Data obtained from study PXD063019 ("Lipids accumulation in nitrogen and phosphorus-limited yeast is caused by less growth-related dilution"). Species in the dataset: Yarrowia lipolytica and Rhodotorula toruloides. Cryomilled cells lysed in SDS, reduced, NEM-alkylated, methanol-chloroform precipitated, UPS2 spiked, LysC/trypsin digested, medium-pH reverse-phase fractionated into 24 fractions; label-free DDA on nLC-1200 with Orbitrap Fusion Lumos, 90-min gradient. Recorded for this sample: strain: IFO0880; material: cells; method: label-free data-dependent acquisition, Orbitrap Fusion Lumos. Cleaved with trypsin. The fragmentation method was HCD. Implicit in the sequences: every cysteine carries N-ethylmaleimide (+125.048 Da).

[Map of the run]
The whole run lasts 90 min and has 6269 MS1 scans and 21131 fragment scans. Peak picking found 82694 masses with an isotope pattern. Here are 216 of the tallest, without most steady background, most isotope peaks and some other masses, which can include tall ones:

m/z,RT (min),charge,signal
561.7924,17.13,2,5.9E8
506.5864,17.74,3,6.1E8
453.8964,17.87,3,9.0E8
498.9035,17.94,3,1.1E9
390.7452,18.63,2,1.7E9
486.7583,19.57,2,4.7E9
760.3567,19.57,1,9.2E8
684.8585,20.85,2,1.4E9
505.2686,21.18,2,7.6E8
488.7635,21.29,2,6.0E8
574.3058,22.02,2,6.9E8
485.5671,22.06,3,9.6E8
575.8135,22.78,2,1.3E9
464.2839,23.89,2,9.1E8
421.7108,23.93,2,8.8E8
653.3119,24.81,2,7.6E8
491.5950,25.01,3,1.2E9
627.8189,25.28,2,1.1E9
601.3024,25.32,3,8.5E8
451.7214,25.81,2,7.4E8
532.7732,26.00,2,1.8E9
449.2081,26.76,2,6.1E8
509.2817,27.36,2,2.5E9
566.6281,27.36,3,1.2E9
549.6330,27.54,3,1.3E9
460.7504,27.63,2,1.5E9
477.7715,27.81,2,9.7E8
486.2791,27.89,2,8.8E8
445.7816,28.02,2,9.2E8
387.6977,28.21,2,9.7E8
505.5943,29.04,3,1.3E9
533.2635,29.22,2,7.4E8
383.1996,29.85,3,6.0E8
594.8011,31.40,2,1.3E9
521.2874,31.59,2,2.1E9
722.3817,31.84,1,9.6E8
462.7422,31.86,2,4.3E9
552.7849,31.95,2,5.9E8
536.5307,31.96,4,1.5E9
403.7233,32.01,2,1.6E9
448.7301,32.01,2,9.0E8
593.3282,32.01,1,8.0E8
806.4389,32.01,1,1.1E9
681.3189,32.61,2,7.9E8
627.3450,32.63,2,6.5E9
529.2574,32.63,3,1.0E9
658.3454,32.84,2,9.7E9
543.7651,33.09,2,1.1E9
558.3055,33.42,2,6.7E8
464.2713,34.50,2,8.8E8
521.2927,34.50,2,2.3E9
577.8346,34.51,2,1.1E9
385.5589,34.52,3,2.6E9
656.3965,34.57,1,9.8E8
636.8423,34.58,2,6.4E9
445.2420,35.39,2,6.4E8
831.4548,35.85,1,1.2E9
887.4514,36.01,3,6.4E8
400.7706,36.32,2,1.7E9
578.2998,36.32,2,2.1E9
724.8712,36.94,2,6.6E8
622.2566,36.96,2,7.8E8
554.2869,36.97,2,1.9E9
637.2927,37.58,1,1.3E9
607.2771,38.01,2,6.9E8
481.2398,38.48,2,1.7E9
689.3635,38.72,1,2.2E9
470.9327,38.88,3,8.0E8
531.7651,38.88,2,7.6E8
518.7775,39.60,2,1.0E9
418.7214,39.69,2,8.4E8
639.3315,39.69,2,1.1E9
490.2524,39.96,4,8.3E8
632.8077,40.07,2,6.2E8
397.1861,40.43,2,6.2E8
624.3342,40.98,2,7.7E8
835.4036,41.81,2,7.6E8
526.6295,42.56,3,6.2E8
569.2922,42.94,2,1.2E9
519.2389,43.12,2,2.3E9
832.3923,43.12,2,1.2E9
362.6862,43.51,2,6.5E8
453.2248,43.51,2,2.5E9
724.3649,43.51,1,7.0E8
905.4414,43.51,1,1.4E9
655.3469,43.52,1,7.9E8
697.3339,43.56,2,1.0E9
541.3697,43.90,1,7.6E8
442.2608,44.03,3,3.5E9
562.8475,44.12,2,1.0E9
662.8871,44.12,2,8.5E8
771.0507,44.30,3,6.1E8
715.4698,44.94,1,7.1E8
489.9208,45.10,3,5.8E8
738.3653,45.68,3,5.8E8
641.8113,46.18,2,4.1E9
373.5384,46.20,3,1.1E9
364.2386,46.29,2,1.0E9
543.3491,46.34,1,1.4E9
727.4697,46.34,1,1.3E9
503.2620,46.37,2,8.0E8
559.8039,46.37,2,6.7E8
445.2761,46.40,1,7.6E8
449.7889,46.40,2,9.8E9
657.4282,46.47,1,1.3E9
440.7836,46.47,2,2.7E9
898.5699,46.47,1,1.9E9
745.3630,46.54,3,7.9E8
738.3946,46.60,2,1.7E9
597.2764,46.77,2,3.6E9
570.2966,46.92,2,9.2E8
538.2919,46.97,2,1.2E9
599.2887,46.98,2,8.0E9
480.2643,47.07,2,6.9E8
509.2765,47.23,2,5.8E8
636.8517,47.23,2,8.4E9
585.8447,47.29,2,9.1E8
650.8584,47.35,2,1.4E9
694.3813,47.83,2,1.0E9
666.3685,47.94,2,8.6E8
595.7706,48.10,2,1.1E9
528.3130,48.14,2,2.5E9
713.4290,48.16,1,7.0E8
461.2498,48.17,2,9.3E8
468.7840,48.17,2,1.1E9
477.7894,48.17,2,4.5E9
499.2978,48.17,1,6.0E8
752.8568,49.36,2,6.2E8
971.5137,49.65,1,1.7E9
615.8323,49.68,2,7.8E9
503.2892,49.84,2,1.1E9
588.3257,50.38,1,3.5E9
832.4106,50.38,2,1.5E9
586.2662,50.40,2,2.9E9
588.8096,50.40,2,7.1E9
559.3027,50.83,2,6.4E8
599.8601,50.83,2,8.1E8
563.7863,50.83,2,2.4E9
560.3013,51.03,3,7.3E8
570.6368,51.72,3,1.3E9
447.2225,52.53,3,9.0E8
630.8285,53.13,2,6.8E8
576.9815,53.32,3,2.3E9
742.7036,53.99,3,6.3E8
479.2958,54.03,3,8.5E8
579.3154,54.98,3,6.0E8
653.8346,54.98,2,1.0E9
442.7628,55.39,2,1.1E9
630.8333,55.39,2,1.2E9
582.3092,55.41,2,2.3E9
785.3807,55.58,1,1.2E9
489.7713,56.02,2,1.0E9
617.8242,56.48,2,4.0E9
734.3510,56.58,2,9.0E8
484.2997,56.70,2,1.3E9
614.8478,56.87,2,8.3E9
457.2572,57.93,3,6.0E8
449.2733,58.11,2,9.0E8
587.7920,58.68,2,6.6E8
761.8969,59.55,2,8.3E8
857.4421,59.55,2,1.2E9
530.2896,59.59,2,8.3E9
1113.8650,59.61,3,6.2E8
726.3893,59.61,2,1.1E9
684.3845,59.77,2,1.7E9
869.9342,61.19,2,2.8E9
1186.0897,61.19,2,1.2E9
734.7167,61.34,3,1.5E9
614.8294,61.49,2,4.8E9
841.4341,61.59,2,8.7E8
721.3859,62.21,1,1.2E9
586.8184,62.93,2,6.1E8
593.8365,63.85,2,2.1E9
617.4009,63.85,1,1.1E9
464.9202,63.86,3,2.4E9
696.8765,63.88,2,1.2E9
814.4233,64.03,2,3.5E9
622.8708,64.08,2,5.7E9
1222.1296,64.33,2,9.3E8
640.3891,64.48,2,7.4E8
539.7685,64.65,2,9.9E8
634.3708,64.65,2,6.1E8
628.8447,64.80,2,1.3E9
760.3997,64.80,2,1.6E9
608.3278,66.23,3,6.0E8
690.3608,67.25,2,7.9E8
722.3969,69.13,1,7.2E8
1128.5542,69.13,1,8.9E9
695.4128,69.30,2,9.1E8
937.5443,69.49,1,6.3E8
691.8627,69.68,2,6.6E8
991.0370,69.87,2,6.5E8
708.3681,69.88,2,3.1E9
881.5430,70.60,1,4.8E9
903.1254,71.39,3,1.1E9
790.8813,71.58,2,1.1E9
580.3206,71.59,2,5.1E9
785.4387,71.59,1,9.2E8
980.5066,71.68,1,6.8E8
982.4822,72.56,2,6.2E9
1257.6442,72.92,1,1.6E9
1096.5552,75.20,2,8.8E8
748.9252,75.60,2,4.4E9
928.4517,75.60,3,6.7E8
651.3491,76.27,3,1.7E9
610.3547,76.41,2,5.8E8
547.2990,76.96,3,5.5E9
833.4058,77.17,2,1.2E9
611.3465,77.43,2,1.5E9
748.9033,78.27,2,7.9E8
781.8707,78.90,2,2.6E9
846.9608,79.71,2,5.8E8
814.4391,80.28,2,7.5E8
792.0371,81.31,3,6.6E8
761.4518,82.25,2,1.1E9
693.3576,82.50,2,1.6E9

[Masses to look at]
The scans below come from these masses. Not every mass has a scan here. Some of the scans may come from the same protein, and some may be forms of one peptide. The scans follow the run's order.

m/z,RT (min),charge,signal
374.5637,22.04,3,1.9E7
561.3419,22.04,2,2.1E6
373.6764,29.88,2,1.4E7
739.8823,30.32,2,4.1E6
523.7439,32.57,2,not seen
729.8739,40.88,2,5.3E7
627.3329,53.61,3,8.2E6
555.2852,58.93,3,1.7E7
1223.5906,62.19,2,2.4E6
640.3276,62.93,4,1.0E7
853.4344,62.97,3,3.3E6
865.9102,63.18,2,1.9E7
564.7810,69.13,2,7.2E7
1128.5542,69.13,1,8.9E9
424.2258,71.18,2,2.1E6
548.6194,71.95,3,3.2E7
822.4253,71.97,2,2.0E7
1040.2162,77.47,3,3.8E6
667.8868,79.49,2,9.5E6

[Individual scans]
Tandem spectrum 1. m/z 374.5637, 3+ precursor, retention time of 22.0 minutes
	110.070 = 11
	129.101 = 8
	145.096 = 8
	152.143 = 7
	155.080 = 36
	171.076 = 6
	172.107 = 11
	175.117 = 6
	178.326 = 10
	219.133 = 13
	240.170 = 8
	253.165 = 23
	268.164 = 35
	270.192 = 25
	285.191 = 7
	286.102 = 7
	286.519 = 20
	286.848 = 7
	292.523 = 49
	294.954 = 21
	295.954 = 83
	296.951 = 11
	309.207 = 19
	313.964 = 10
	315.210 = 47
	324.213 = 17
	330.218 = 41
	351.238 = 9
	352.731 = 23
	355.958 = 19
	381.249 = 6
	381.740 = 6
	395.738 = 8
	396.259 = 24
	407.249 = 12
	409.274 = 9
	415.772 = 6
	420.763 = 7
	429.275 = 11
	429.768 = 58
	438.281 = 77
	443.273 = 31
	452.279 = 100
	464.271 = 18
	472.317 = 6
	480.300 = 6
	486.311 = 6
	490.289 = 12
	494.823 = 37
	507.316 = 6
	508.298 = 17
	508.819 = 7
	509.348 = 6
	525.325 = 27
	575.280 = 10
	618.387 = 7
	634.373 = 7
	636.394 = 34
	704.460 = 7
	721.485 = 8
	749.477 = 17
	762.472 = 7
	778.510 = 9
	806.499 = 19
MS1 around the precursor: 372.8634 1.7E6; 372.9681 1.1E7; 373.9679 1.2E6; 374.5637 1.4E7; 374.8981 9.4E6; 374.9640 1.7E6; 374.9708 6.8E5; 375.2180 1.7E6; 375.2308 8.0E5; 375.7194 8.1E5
Proposed peptide: LRHTKPGLLS (confidence 99%)
Fragment matches:
m/z 110.070: imm H
m/z 219.133: y2
m/z 253.165: b2-NH3
m/z 268.164: internal-PGL
m/z 270.192: b2
m/z 381.249: internal-PGLL
m/z 395.738: b7++
m/z 396.259: internal-KPGL
m/z 407.249: b3
m/z 443.273: b8-H2O++
m/z 452.279: b8++
m/z 480.300: a4
m/z 490.289: b4-H2O
m/z 508.298: b4
m/z 508.819: b9++
m/z 618.387: b5-H2O
m/z 636.394: b5

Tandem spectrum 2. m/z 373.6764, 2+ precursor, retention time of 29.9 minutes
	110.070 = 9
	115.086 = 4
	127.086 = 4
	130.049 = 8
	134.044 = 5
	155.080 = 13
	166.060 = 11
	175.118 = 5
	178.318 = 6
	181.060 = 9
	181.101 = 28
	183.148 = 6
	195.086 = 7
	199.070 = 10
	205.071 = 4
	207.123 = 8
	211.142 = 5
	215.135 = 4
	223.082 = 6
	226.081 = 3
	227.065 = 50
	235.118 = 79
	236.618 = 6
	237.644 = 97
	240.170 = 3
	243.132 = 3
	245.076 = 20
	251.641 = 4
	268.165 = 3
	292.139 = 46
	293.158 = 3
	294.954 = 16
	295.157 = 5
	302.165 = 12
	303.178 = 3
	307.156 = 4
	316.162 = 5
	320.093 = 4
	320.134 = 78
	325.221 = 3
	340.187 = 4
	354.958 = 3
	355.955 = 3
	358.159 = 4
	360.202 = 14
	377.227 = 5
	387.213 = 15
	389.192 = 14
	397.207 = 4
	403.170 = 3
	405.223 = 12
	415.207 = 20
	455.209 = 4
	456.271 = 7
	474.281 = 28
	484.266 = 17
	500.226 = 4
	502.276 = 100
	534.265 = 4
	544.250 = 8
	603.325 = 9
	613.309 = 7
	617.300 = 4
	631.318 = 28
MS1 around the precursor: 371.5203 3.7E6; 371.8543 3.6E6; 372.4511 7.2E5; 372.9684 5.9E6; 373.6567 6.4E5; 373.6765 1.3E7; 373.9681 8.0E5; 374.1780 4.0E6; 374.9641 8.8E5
Proposed peptide: none found

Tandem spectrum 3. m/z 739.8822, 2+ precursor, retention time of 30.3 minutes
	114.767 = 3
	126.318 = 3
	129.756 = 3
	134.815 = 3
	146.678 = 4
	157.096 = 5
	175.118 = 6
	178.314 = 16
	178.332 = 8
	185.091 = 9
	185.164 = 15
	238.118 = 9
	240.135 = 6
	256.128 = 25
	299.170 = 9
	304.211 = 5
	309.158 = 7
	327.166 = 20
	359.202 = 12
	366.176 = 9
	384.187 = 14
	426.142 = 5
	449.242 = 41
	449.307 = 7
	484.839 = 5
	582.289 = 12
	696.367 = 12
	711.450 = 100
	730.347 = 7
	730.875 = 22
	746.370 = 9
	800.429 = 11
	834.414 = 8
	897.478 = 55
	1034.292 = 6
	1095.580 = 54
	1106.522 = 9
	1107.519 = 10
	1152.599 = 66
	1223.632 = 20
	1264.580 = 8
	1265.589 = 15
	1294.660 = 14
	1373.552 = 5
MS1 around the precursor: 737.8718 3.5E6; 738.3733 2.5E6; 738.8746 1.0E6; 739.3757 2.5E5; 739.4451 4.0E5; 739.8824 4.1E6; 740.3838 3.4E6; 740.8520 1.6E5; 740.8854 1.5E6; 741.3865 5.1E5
Proposed peptide: SPAAGPTPPTAATPSR (confidence 99%)
Fragment matches:
m/z 157.096: a2
m/z 175.118: y1
m/z 185.091: b2
m/z 238.118: b3-H2O
m/z 240.135: internal-PAA
m/z 256.128: b3
m/z 299.170: a4
m/z 309.158: b4-H2O
m/z 327.166: b4
m/z 359.202: y3
m/z 366.176: b5-H2O
m/z 384.187: b5
m/z 449.242: y9++
m/z 582.289: b7
m/z 696.367: y15++
m/z 730.875: precursor-H2O++
m/z 800.429: y8
m/z 897.478: y9
m/z 1095.580: y11
m/z 1152.599: y12
m/z 1223.632: y13
m/z 1294.660: y14

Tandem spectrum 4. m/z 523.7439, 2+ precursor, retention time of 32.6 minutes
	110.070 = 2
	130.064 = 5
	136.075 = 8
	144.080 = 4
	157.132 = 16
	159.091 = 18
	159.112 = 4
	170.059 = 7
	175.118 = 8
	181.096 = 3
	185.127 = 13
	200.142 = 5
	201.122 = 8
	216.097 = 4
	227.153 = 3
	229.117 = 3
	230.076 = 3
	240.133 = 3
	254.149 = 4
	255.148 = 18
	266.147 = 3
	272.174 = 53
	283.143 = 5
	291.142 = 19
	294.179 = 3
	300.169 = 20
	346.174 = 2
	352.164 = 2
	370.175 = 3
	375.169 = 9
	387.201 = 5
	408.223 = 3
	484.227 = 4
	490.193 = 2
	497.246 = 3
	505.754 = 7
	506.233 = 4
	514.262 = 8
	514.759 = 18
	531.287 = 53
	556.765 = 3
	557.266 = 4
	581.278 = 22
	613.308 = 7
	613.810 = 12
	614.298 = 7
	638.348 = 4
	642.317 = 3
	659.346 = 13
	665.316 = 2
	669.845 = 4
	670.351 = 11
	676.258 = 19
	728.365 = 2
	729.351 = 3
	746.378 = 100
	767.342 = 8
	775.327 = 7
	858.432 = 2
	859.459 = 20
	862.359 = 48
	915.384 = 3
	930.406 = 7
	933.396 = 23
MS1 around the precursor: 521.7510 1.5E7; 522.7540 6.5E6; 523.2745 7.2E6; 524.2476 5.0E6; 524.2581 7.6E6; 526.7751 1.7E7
Proposed peptide: IASVGEDCK (confidence 95%)
Fragment matches:
m/z 157.132: a2
m/z 185.127: b2
m/z 254.149: b3-H2O
m/z 375.169: y2
m/z 490.193: y3
m/z 676.258: y5
m/z 775.327: y6
m/z 862.359: y7
m/z 915.384: y8-H2O
m/z 933.396: y8

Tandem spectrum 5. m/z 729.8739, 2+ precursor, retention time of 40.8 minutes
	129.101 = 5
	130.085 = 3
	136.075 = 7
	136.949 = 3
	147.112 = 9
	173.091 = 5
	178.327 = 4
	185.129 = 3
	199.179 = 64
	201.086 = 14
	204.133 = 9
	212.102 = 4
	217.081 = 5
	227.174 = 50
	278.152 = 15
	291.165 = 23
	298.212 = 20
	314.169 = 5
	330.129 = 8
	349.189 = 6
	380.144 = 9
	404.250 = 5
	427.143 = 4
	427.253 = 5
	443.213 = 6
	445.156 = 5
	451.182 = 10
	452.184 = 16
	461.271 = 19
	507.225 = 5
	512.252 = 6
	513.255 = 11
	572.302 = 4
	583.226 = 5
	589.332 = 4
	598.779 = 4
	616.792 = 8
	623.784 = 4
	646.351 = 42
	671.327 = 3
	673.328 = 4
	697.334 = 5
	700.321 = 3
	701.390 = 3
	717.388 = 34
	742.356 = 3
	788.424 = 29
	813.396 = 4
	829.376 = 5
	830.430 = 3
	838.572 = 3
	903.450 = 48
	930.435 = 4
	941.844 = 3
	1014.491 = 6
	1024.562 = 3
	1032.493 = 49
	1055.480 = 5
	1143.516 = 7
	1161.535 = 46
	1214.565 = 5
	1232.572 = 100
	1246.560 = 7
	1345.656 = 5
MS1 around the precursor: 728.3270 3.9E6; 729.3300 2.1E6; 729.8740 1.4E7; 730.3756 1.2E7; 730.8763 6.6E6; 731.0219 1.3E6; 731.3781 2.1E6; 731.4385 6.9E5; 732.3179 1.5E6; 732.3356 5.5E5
Proposed peptide: LLAEEDAAGQGLSGK (confidence 99%)
Fragment matches:
m/z 129.101: y1-H2O
m/z 130.085: y1-NH3
m/z 147.112: y1
m/z 173.091: internal-AE-CO
m/z 185.129: internal-LA
m/z 199.179: a2
m/z 201.086: internal-AE
m/z 204.133: y2
m/z 227.174: b2
m/z 291.165: y3
m/z 298.212: b3
m/z 314.169: internal-LAE
m/z 330.129: internal-AEE
m/z 404.250: y4
m/z 427.253: b4
m/z 443.213: internal-LAEE
m/z 445.156: internal-AEED
m/z 461.271: y5
m/z 572.302: y6-NH3
m/z 589.332: y6
m/z 616.792: y13++
m/z 646.351: y7
m/z 671.327: b6
m/z 673.328: y14++
m/z 717.388: y8
m/z 742.356: b7
m/z 788.424: y9
m/z 813.396: b8
m/z 903.450: y10
m/z 1014.491: y11-H2O
m/z 1032.493: y11
m/z 1143.516: y12-H2O
m/z 1161.535: y12
m/z 1214.565: y13-H2O
m/z 1232.572: y13
m/z 1345.656: y14

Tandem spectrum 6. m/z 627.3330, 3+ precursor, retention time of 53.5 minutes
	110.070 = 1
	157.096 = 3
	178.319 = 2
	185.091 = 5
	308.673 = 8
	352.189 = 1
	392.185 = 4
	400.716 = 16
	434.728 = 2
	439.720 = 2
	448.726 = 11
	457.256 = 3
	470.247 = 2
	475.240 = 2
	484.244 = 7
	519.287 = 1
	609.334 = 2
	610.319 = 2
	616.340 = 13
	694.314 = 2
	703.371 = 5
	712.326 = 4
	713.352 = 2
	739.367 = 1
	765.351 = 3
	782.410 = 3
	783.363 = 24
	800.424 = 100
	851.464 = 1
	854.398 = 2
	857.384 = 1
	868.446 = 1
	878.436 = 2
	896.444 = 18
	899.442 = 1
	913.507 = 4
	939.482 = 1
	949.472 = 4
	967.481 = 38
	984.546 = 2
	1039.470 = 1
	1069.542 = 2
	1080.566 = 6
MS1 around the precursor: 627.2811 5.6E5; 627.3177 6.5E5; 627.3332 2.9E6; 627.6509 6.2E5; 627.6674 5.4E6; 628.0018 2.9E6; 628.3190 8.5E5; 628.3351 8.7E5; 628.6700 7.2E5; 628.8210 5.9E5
Proposed peptide: EVHSTSAALAIPSPSTVGR (confidence 90%)
Fragment matches:
m/z 110.070: imm H
m/z 157.096: internal-VG
m/z 185.091: internal-PS
m/z 308.673: y6++
m/z 352.189: y7++
m/z 392.185: b8++
m/z 400.716: y8++
m/z 439.720: b9-H2O++
m/z 448.726: b9++
m/z 457.256: y9++
m/z 475.240: b10-H2O++
m/z 484.244: b10++
m/z 519.287: y5
m/z 616.340: y6
m/z 694.314: b7-H2O
m/z 703.371: y7
m/z 712.326: b7
m/z 765.351: b8-H2O
m/z 782.410: y8-H2O
m/z 783.363: b8
m/z 800.424: y8
m/z 868.446: a9
m/z 878.436: b9-H2O
m/z 896.444: b9
m/z 913.507: y9
m/z 939.482: a10
m/z 949.472: b10-H2O
m/z 967.481: b10
m/z 984.546: y10
m/z 1080.566: b11

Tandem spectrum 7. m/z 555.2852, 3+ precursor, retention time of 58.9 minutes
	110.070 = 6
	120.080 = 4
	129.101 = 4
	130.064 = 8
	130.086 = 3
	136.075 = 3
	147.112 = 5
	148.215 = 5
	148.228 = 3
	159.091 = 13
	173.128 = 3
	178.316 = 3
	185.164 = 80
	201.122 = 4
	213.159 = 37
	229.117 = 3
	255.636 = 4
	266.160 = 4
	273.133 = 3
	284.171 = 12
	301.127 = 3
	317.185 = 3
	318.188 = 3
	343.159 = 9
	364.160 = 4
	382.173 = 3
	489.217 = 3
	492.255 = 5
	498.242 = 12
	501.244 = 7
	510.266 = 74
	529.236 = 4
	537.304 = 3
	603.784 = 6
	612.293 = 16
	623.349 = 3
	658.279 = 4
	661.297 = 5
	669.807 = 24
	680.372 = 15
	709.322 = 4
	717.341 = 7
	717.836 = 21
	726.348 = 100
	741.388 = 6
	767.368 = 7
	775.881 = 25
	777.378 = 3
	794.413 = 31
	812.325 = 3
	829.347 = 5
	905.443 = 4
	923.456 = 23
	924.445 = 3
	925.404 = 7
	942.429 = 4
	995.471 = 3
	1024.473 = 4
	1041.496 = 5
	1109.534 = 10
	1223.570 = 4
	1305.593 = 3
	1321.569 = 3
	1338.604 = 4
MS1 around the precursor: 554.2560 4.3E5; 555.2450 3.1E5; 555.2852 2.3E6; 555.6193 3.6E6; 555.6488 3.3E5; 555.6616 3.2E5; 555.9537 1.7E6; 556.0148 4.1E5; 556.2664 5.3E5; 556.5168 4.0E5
Proposed peptide: IVLDNWENGLPEHK (confidence 99%)
Fragment matches:
m/z 110.070: imm H
m/z 129.101: y1-H2O
m/z 130.086: y1-NH3
m/z 147.112: y1
m/z 159.091: imm W
m/z 185.164: a2
m/z 201.122: internal-LD-CO
m/z 213.159: b2
m/z 229.117: internal-LD
m/z 255.636: y4++
m/z 266.160: y2-H2O
m/z 273.133: internal-NW-CO
m/z 284.171: y2
m/z 301.127: internal-NW
m/z 343.159: internal-LDN
m/z 364.160: internal-PEH
m/z 492.255: y4-H2O
m/z 510.266: y4
m/z 529.236: internal-LDNW
m/z 537.304: b5-H2O
m/z 603.784: y10-NH3++
m/z 612.293: y10++
m/z 623.349: y5
m/z 661.297: y11-NH3++
m/z 669.807: y11++
m/z 680.372: y6
m/z 717.341: y12-H2O++
m/z 717.836: y12-NH3++
m/z 726.348: y12++
m/z 741.388: b6
m/z 767.368: y13-NH3++
m/z 775.881: y13++
m/z 794.413: y7
m/z 905.443: y8-H2O
m/z 923.456: y8
m/z 1024.473: b9-NH3
m/z 1041.496: b9
m/z 1109.534: y9
m/z 1223.570: y10
m/z 1321.569: y11-NH3
m/z 1338.604: y11

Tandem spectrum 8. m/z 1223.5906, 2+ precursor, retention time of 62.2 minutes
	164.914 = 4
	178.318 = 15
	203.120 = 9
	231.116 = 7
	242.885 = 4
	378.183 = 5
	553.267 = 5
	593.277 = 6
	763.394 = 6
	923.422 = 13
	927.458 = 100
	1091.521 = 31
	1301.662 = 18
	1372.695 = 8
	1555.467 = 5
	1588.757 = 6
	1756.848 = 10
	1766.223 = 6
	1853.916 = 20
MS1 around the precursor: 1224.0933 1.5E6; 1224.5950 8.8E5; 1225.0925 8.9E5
Proposed peptide: MVFSQPPATDAPLPAPSTSSSETK (confidence 90%)
Fragment matches:
m/z 203.120: a2
m/z 231.116: b2
m/z 378.183: b3
m/z 593.277: b5
m/z 923.422: y9
m/z 927.458: y19++
m/z 1091.521: y11
m/z 1301.662: y13
m/z 1372.695: y14
m/z 1588.757: y16
m/z 1756.848: y18
m/z 1853.916: y19

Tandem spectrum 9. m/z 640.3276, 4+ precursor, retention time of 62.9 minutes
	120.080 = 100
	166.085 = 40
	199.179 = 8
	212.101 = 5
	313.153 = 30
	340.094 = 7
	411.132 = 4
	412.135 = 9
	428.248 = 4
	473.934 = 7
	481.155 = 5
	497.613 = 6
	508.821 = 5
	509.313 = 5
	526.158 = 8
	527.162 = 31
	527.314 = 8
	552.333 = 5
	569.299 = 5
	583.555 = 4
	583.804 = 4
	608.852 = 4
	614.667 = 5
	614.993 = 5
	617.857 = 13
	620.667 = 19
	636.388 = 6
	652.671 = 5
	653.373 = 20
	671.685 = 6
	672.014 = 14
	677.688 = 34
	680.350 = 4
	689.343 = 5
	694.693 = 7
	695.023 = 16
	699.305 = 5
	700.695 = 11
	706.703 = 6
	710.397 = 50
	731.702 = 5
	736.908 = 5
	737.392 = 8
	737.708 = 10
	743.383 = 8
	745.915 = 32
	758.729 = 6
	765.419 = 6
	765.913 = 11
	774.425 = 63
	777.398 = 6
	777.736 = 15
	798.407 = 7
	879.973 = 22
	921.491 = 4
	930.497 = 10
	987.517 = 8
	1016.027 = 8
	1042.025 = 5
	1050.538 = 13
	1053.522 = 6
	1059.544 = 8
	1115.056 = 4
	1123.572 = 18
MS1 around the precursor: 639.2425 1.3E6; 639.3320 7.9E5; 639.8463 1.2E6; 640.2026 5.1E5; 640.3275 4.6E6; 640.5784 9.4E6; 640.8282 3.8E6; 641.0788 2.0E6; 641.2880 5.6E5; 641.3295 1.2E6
Proposed peptide: LRHTKPGLLSMANAGPNTNGSQFF (confidence 99%)
Fragment matches:
m/z 120.080: imm F
m/z 166.085: y1
m/z 212.101: internal-PN
m/z 313.153: y2
m/z 473.934: b13+++
m/z 497.613: b14+++
m/z 508.821: b9++
m/z 552.333: b10++
m/z 608.852: b11-H2O++
m/z 617.857: b11++
m/z 620.667: b18+++
m/z 636.388: b5
m/z 653.373: b12++
m/z 677.688: b20+++
m/z 699.305: y6
m/z 706.703: b21+++
m/z 710.397: b13++
m/z 736.908: b14-H2O++
m/z 745.915: b14++
m/z 765.419: b15-H2O++
m/z 765.913: b15-NH3++
m/z 774.425: b15++
m/z 798.407: b23+++
m/z 879.973: b17++
m/z 921.491: b18-H2O++
m/z 930.497: b18++
m/z 987.517: b19++
m/z 1016.027: b20++
m/z 1050.538: b21-H2O++
m/z 1059.544: b21++
m/z 1115.056: b22-NH3++
m/z 1123.572: b22++

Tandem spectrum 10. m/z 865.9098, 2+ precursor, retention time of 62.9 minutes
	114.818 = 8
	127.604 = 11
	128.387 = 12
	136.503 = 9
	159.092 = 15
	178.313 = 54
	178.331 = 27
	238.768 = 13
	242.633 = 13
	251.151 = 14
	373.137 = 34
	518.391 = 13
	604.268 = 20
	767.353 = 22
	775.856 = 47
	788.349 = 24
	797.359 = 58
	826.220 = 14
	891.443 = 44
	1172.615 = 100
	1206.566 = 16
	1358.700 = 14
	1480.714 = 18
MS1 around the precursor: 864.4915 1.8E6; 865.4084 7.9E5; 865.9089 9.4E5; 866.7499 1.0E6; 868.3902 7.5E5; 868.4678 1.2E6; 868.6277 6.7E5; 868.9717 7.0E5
Proposed peptide: ENEWPLAGAGAATMGAGK (confidence 60%)
Fragment matches:
m/z 159.092: imm W
m/z 373.137: b3
m/z 891.443: y11
m/z 1172.615: y14
m/z 1358.700: y15

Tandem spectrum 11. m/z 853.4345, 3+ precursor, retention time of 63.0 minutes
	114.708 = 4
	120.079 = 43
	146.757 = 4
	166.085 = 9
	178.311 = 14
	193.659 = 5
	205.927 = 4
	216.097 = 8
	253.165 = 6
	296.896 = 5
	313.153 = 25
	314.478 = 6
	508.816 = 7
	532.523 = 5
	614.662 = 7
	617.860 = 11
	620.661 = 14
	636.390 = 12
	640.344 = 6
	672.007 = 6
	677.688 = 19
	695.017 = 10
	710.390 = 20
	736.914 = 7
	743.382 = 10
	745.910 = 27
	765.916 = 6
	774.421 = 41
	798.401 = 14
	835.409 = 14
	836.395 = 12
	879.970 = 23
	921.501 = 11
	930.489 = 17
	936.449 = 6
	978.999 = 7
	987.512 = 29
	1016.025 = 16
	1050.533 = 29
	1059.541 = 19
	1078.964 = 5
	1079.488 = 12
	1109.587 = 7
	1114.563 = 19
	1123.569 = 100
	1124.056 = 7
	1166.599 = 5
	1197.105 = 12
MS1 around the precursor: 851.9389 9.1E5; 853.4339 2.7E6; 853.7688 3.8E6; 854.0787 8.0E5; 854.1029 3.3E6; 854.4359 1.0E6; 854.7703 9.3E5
Same neutral mass as scan 9, at another charge and at about the same time. Shared peaks include that scan's b17++, b18++, b19++, b20++, b21++, b22++, y1 and y2.
Proposed peptide: LRHTKPGLLSMANAGPNTNGSQFF (confidence 99%)
Fragment matches:
m/z 120.079: imm F
m/z 166.085: y1
m/z 216.097: internal-NT
m/z 253.165: b2-NH3
m/z 313.153: y2
m/z 508.816: b9++
m/z 617.860: b11++
m/z 636.390: b5
m/z 710.390: b13++
m/z 736.914: b14-H2O++
m/z 745.910: b14++
m/z 765.916: b15-NH3++
m/z 774.421: b15++
m/z 879.970: b17++
m/z 930.489: b18++
m/z 978.999: b19-NH3++
m/z 987.512: b19++
m/z 1016.025: b20++
m/z 1050.533: b21-H2O++
m/z 1059.541: b21++
m/z 1114.563: b22-H2O++
m/z 1123.569: b22++
m/z 1197.105: b23++

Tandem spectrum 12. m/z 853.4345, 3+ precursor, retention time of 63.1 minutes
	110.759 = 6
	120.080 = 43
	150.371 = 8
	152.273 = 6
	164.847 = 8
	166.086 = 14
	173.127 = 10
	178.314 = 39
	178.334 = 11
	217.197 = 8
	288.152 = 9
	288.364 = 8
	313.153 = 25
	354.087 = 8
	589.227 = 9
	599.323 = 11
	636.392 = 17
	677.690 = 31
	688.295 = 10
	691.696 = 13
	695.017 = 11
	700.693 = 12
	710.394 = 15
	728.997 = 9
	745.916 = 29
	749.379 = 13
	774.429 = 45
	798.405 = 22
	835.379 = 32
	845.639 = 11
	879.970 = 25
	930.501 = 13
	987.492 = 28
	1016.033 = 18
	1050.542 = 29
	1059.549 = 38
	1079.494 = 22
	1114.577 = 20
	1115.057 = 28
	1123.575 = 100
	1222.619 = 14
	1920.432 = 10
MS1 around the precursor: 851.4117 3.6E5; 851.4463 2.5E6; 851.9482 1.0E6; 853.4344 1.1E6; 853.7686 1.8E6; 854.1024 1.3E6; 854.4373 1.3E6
Same precursor as scan 11 and at about the same time. Recurring here: scan 11's b15++, b17++, b18++, b20++, b21++, b22++, y1 and y2.
Proposed peptide: LRHTKPGLLSMANAGPNTNGSQFF (confidence 90%)
Fragment matches:
m/z 120.080: imm F
m/z 166.086: y1
m/z 313.153: y2
m/z 599.323: internal-PGLLSM
m/z 636.392: b5
m/z 710.394: b13++
m/z 745.916: b14++
m/z 774.429: b15++
m/z 879.970: b17++
m/z 930.501: b18++
m/z 1016.033: b20++
m/z 1050.542: b21-H2O++
m/z 1059.549: b21++
m/z 1114.577: b22-H2O++
m/z 1115.057: b22-NH3++
m/z 1123.575: b22++

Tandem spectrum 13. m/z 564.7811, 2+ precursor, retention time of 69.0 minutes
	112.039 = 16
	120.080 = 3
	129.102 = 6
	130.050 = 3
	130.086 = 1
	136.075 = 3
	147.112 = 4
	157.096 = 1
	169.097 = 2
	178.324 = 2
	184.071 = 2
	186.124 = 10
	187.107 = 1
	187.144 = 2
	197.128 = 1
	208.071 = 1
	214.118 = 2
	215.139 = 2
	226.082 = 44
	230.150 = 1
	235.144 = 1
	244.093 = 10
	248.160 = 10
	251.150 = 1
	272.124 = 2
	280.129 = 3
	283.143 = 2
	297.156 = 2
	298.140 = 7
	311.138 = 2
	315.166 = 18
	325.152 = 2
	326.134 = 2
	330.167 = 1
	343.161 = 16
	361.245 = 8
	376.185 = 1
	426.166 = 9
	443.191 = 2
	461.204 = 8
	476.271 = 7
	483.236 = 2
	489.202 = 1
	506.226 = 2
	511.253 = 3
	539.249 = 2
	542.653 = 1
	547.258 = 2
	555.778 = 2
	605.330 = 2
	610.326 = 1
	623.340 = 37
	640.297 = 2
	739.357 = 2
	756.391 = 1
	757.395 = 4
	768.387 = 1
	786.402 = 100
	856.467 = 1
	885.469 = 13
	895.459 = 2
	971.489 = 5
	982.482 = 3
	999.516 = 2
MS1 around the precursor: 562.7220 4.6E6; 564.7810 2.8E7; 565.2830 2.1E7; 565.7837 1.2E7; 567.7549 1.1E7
Proposed peptide: [Acetyl]-SNVYFDITK (confidence 99%)
Fragment matches:
m/z 120.080: imm F
m/z 129.102: y1-H2O
m/z 130.050: b1
m/z 130.086: y1-NH3
m/z 136.075: imm Y
m/z 147.112: y1
m/z 186.124: internal-NV-CO
m/z 187.144: internal-IT-CO
m/z 197.128: internal-IT-H2O
m/z 214.118: internal-NV
m/z 215.139: internal-IT
m/z 226.082: b2-H2O
m/z 230.150: y2-H2O
m/z 244.093: b2
m/z 248.160: y2
m/z 283.143: internal-YF-CO
m/z 311.138: internal-YF
m/z 315.166: a3
m/z 325.152: b3-H2O
m/z 326.134: b3-NH3
m/z 330.167: internal-DIT
m/z 343.161: b3
m/z 361.245: y3
m/z 376.185: internal-FDI
m/z 426.166: internal-YFD
m/z 476.271: y4
m/z 489.202: b4-NH3
m/z 506.226: b4
m/z 539.249: internal-YFDI
m/z 555.778: precursor-H2O++
m/z 605.330: y5-H2O
m/z 623.340: y5
m/z 768.387: y6-H2O
m/z 786.402: y6
m/z 885.469: y7
m/z 982.482: y8-NH3
m/z 999.516: y8

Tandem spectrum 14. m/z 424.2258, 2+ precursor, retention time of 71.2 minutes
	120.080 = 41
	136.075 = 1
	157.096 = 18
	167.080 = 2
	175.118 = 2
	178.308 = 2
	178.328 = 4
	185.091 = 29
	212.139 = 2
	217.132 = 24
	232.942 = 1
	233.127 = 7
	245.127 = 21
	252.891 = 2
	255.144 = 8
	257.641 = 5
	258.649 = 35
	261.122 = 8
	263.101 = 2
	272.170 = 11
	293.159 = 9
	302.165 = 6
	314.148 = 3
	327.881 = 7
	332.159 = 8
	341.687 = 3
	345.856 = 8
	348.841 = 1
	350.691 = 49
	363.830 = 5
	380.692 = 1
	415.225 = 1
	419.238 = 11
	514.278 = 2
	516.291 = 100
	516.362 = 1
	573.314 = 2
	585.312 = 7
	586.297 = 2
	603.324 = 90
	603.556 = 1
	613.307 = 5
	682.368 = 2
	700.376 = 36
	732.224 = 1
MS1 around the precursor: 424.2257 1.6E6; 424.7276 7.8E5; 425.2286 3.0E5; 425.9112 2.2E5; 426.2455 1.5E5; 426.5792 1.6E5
Proposed peptide: no confident match

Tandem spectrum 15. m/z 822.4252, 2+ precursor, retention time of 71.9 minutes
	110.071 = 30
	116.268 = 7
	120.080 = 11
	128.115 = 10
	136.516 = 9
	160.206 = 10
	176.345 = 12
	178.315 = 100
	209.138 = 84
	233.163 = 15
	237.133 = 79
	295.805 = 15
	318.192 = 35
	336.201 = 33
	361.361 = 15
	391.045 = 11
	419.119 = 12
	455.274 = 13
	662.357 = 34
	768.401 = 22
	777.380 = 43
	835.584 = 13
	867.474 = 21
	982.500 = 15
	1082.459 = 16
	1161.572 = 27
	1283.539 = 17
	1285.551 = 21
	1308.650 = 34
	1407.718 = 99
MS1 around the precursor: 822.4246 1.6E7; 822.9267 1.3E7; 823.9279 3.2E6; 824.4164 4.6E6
Proposed peptide: HVVFGEVVDGMDIVK (confidence 90%)
Fragment matches:
m/z 110.071: imm H
m/z 120.080: imm F
m/z 209.138: a2
m/z 237.133: b2
m/z 318.192: b3-H2O
m/z 336.201: b3
m/z 662.357: y6
m/z 768.401: b7
m/z 777.380: y7
m/z 867.474: b8
m/z 982.500: b9
m/z 1161.572: y11
m/z 1308.650: y12
m/z 1407.718: y13

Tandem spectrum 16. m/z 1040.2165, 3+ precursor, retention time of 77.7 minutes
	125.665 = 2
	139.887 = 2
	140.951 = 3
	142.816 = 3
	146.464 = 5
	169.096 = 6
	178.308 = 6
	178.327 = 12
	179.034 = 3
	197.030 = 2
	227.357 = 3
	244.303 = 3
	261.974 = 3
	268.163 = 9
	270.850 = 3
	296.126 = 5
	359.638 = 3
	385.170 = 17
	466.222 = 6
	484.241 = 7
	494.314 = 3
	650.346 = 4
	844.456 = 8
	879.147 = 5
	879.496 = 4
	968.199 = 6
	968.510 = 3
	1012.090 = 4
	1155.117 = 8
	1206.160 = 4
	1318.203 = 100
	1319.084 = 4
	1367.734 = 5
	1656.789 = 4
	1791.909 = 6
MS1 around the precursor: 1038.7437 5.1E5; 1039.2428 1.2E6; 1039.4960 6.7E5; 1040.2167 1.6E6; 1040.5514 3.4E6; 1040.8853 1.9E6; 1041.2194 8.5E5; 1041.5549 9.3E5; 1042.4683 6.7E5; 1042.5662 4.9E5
Proposed peptide: DTPAVPQTPLVSQSDRELLNLPPPPPPDK (confidence 60%)
Fragment matches:
m/z 169.096: internal-PA
m/z 268.163: internal-PAV
m/z 296.126: b3-H2O
m/z 385.170: b4
m/z 466.222: b5-H2O
m/z 484.241: b5
m/z 650.346: y6
m/z 844.456: y8
m/z 1155.117: y21++
m/z 1318.203: y24++
m/z 1367.734: y25++

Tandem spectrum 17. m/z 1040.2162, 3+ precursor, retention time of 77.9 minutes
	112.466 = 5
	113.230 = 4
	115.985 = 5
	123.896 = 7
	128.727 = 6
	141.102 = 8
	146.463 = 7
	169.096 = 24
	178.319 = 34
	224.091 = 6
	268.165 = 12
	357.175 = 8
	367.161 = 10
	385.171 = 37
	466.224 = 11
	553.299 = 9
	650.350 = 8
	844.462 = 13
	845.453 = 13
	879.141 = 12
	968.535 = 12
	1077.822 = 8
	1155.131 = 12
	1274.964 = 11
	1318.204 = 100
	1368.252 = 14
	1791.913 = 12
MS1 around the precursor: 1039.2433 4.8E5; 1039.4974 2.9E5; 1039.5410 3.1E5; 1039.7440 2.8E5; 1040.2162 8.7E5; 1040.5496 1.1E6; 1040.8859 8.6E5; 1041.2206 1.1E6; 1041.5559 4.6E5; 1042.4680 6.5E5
Proposed peptide: DTPAVPQTPLVSQSDRELLNLPPPPPPDK (confidence 60%)
Fragment matches:
m/z 141.102: internal-PA-CO
m/z 169.096: internal-PA
m/z 268.165: internal-PAV
m/z 357.175: a4
m/z 367.161: b4-H2O
m/z 385.171: b4
m/z 466.224: b5-H2O
m/z 553.299: y5
m/z 650.350: y6
m/z 844.462: y8
m/z 1155.131: y21++
m/z 1318.204: y24++

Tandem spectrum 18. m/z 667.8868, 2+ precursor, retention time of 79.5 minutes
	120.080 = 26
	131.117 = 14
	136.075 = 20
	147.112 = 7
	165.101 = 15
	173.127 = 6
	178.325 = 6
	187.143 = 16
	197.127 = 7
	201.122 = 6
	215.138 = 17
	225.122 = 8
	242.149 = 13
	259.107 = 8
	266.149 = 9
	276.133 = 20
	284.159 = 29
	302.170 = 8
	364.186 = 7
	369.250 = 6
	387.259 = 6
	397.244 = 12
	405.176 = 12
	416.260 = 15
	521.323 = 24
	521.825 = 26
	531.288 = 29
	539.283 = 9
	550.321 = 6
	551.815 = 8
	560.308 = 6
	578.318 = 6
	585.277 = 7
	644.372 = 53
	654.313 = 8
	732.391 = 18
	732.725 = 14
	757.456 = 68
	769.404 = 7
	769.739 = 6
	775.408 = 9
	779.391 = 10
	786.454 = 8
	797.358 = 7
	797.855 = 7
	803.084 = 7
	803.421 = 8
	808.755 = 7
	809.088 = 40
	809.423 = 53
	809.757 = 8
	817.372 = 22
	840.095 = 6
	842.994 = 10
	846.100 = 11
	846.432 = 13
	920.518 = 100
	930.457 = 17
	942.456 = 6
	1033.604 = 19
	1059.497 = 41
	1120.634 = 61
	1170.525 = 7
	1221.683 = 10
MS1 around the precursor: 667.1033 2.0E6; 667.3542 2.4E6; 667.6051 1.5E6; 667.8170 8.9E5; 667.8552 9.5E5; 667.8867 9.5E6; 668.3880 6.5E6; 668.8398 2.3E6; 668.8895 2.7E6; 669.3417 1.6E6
Proposed peptide: LTSLYLIDAVAR (confidence 99%)
Fragment matches:
m/z 136.075: imm Y
m/z 173.127: internal-SL-CO
m/z 187.143: a2
m/z 197.127: b2-H2O
m/z 201.122: internal-SL
m/z 215.138: b2
m/z 242.149: internal-AVA
m/z 284.159: b3-H2O
m/z 302.170: b3
m/z 364.186: internal-SLY
m/z 397.244: b4-H2O
m/z 416.260: y4
m/z 531.288: y5
m/z 550.321: a5
m/z 551.815: y10-H2O++
m/z 560.308: b5-H2O
m/z 578.318: b5
m/z 644.372: y6
m/z 757.456: y7
m/z 920.518: y8
m/z 1033.604: y9
m/z 1120.634: y10
m/z 1221.683: y11

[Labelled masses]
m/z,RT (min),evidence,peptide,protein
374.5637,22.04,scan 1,LRHTKPGLLS,Peptidyl-prolyl cis-trans isomerase (A0A511K8Q7)
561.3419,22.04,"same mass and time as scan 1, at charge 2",LRHTKPGLLS,Peptidyl-prolyl cis-trans isomerase (A0A511K8Q7)
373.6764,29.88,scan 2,not assigned,-
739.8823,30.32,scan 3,SPAAGPTPPTAATPSR,Kinase (A0A0K3CR77)
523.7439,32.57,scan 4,IASVGEDCK,"Glycoside hydrolase, family 5 (A0A511KH10)"
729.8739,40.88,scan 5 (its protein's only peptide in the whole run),LLAEEDAAGQGLSGK,BY PROTMAP: gi|472585632|gb|EMS23183.1| DUF250 domain containing membrane protein [Rhodosporidium toruloides NP11] gi|647400682|emb|CDR46349.1| RHTO0S12e03532g1_1 [Rhodosporidium toruloides] (A0A0K3CM26) (rests on one peptide)
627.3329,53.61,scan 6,EVHSTSAALAIPSPSTVGR,Kinase (A0A0K3CR77)
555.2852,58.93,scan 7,IVLDNWENGLPEHK,CID domain-containing protein (A0A2T0A3B2)
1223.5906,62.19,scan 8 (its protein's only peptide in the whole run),MVFSQPPATDAPLPAPSTSSSETK,Brix domain-domain containing protein (A0A2T0AC85) (rests on one peptide)
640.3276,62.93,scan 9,LRHTKPGLLSMANAGPNTNGSQFF,Peptidyl-prolyl cis-trans isomerase (A0A511K8Q7)
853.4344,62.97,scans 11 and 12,LRHTKPGLLSMANAGPNTNGSQFF,Peptidyl-prolyl cis-trans isomerase (A0A511K8Q7)
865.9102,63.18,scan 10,ENEWPLAGAGAATMGAGK (uncertain),"a variant or close relative of Glycoside hydrolase, family 5 (A0A511KH10), if the peptide is right"
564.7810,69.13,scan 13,[Acetyl]-SNVYFDITK,Peptidyl-prolyl cis-trans isomerase (A0A511K8Q7)
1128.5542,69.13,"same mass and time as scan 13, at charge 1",[Acetyl]-SNVYFDITK,Peptidyl-prolyl cis-trans isomerase (A0A511K8Q7)
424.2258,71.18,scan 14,not assigned,-
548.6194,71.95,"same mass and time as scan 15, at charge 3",HVVFGEVVDGMDIVK,Peptidyl-prolyl cis-trans isomerase (A0A511K8Q7)
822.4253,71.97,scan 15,HVVFGEVVDGMDIVK,Peptidyl-prolyl cis-trans isomerase (A0A511K8Q7)
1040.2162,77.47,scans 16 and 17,DTPAVPQTPLVSQSDRELLNLPPPPPPDK (uncertain),"Uncharacterized protein (A0A0K3CQ82), if the peptide is right"
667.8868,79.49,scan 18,LTSLYLIDAVAR,CID domain-containing protein (A0A2T0A3B2)

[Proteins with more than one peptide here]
- Scans 1, 9, 11, 12, 13 and 15: 4 peptides of Peptidyl-prolyl cis-trans isomerase (Rt10032_c02g0744, A0A511K8Q7). These scans cover residues 16-24, 102-125 and 138-152 of its 177 residues.
- Scans 3 and 6: 2 peptides of Kinase (FGENESH: predicted gene_11.63, A0A0K3CR77). These scans cover residues 417-435 and 1059-1074 of its 1455 residues.
- Scans 7 and 18: 2 peptides of CID domain-containing protein (AAT19DRAFT_16370, A0A2T0A3B2). These scans cover residues 270-281 and 344-357 of its 429 residues.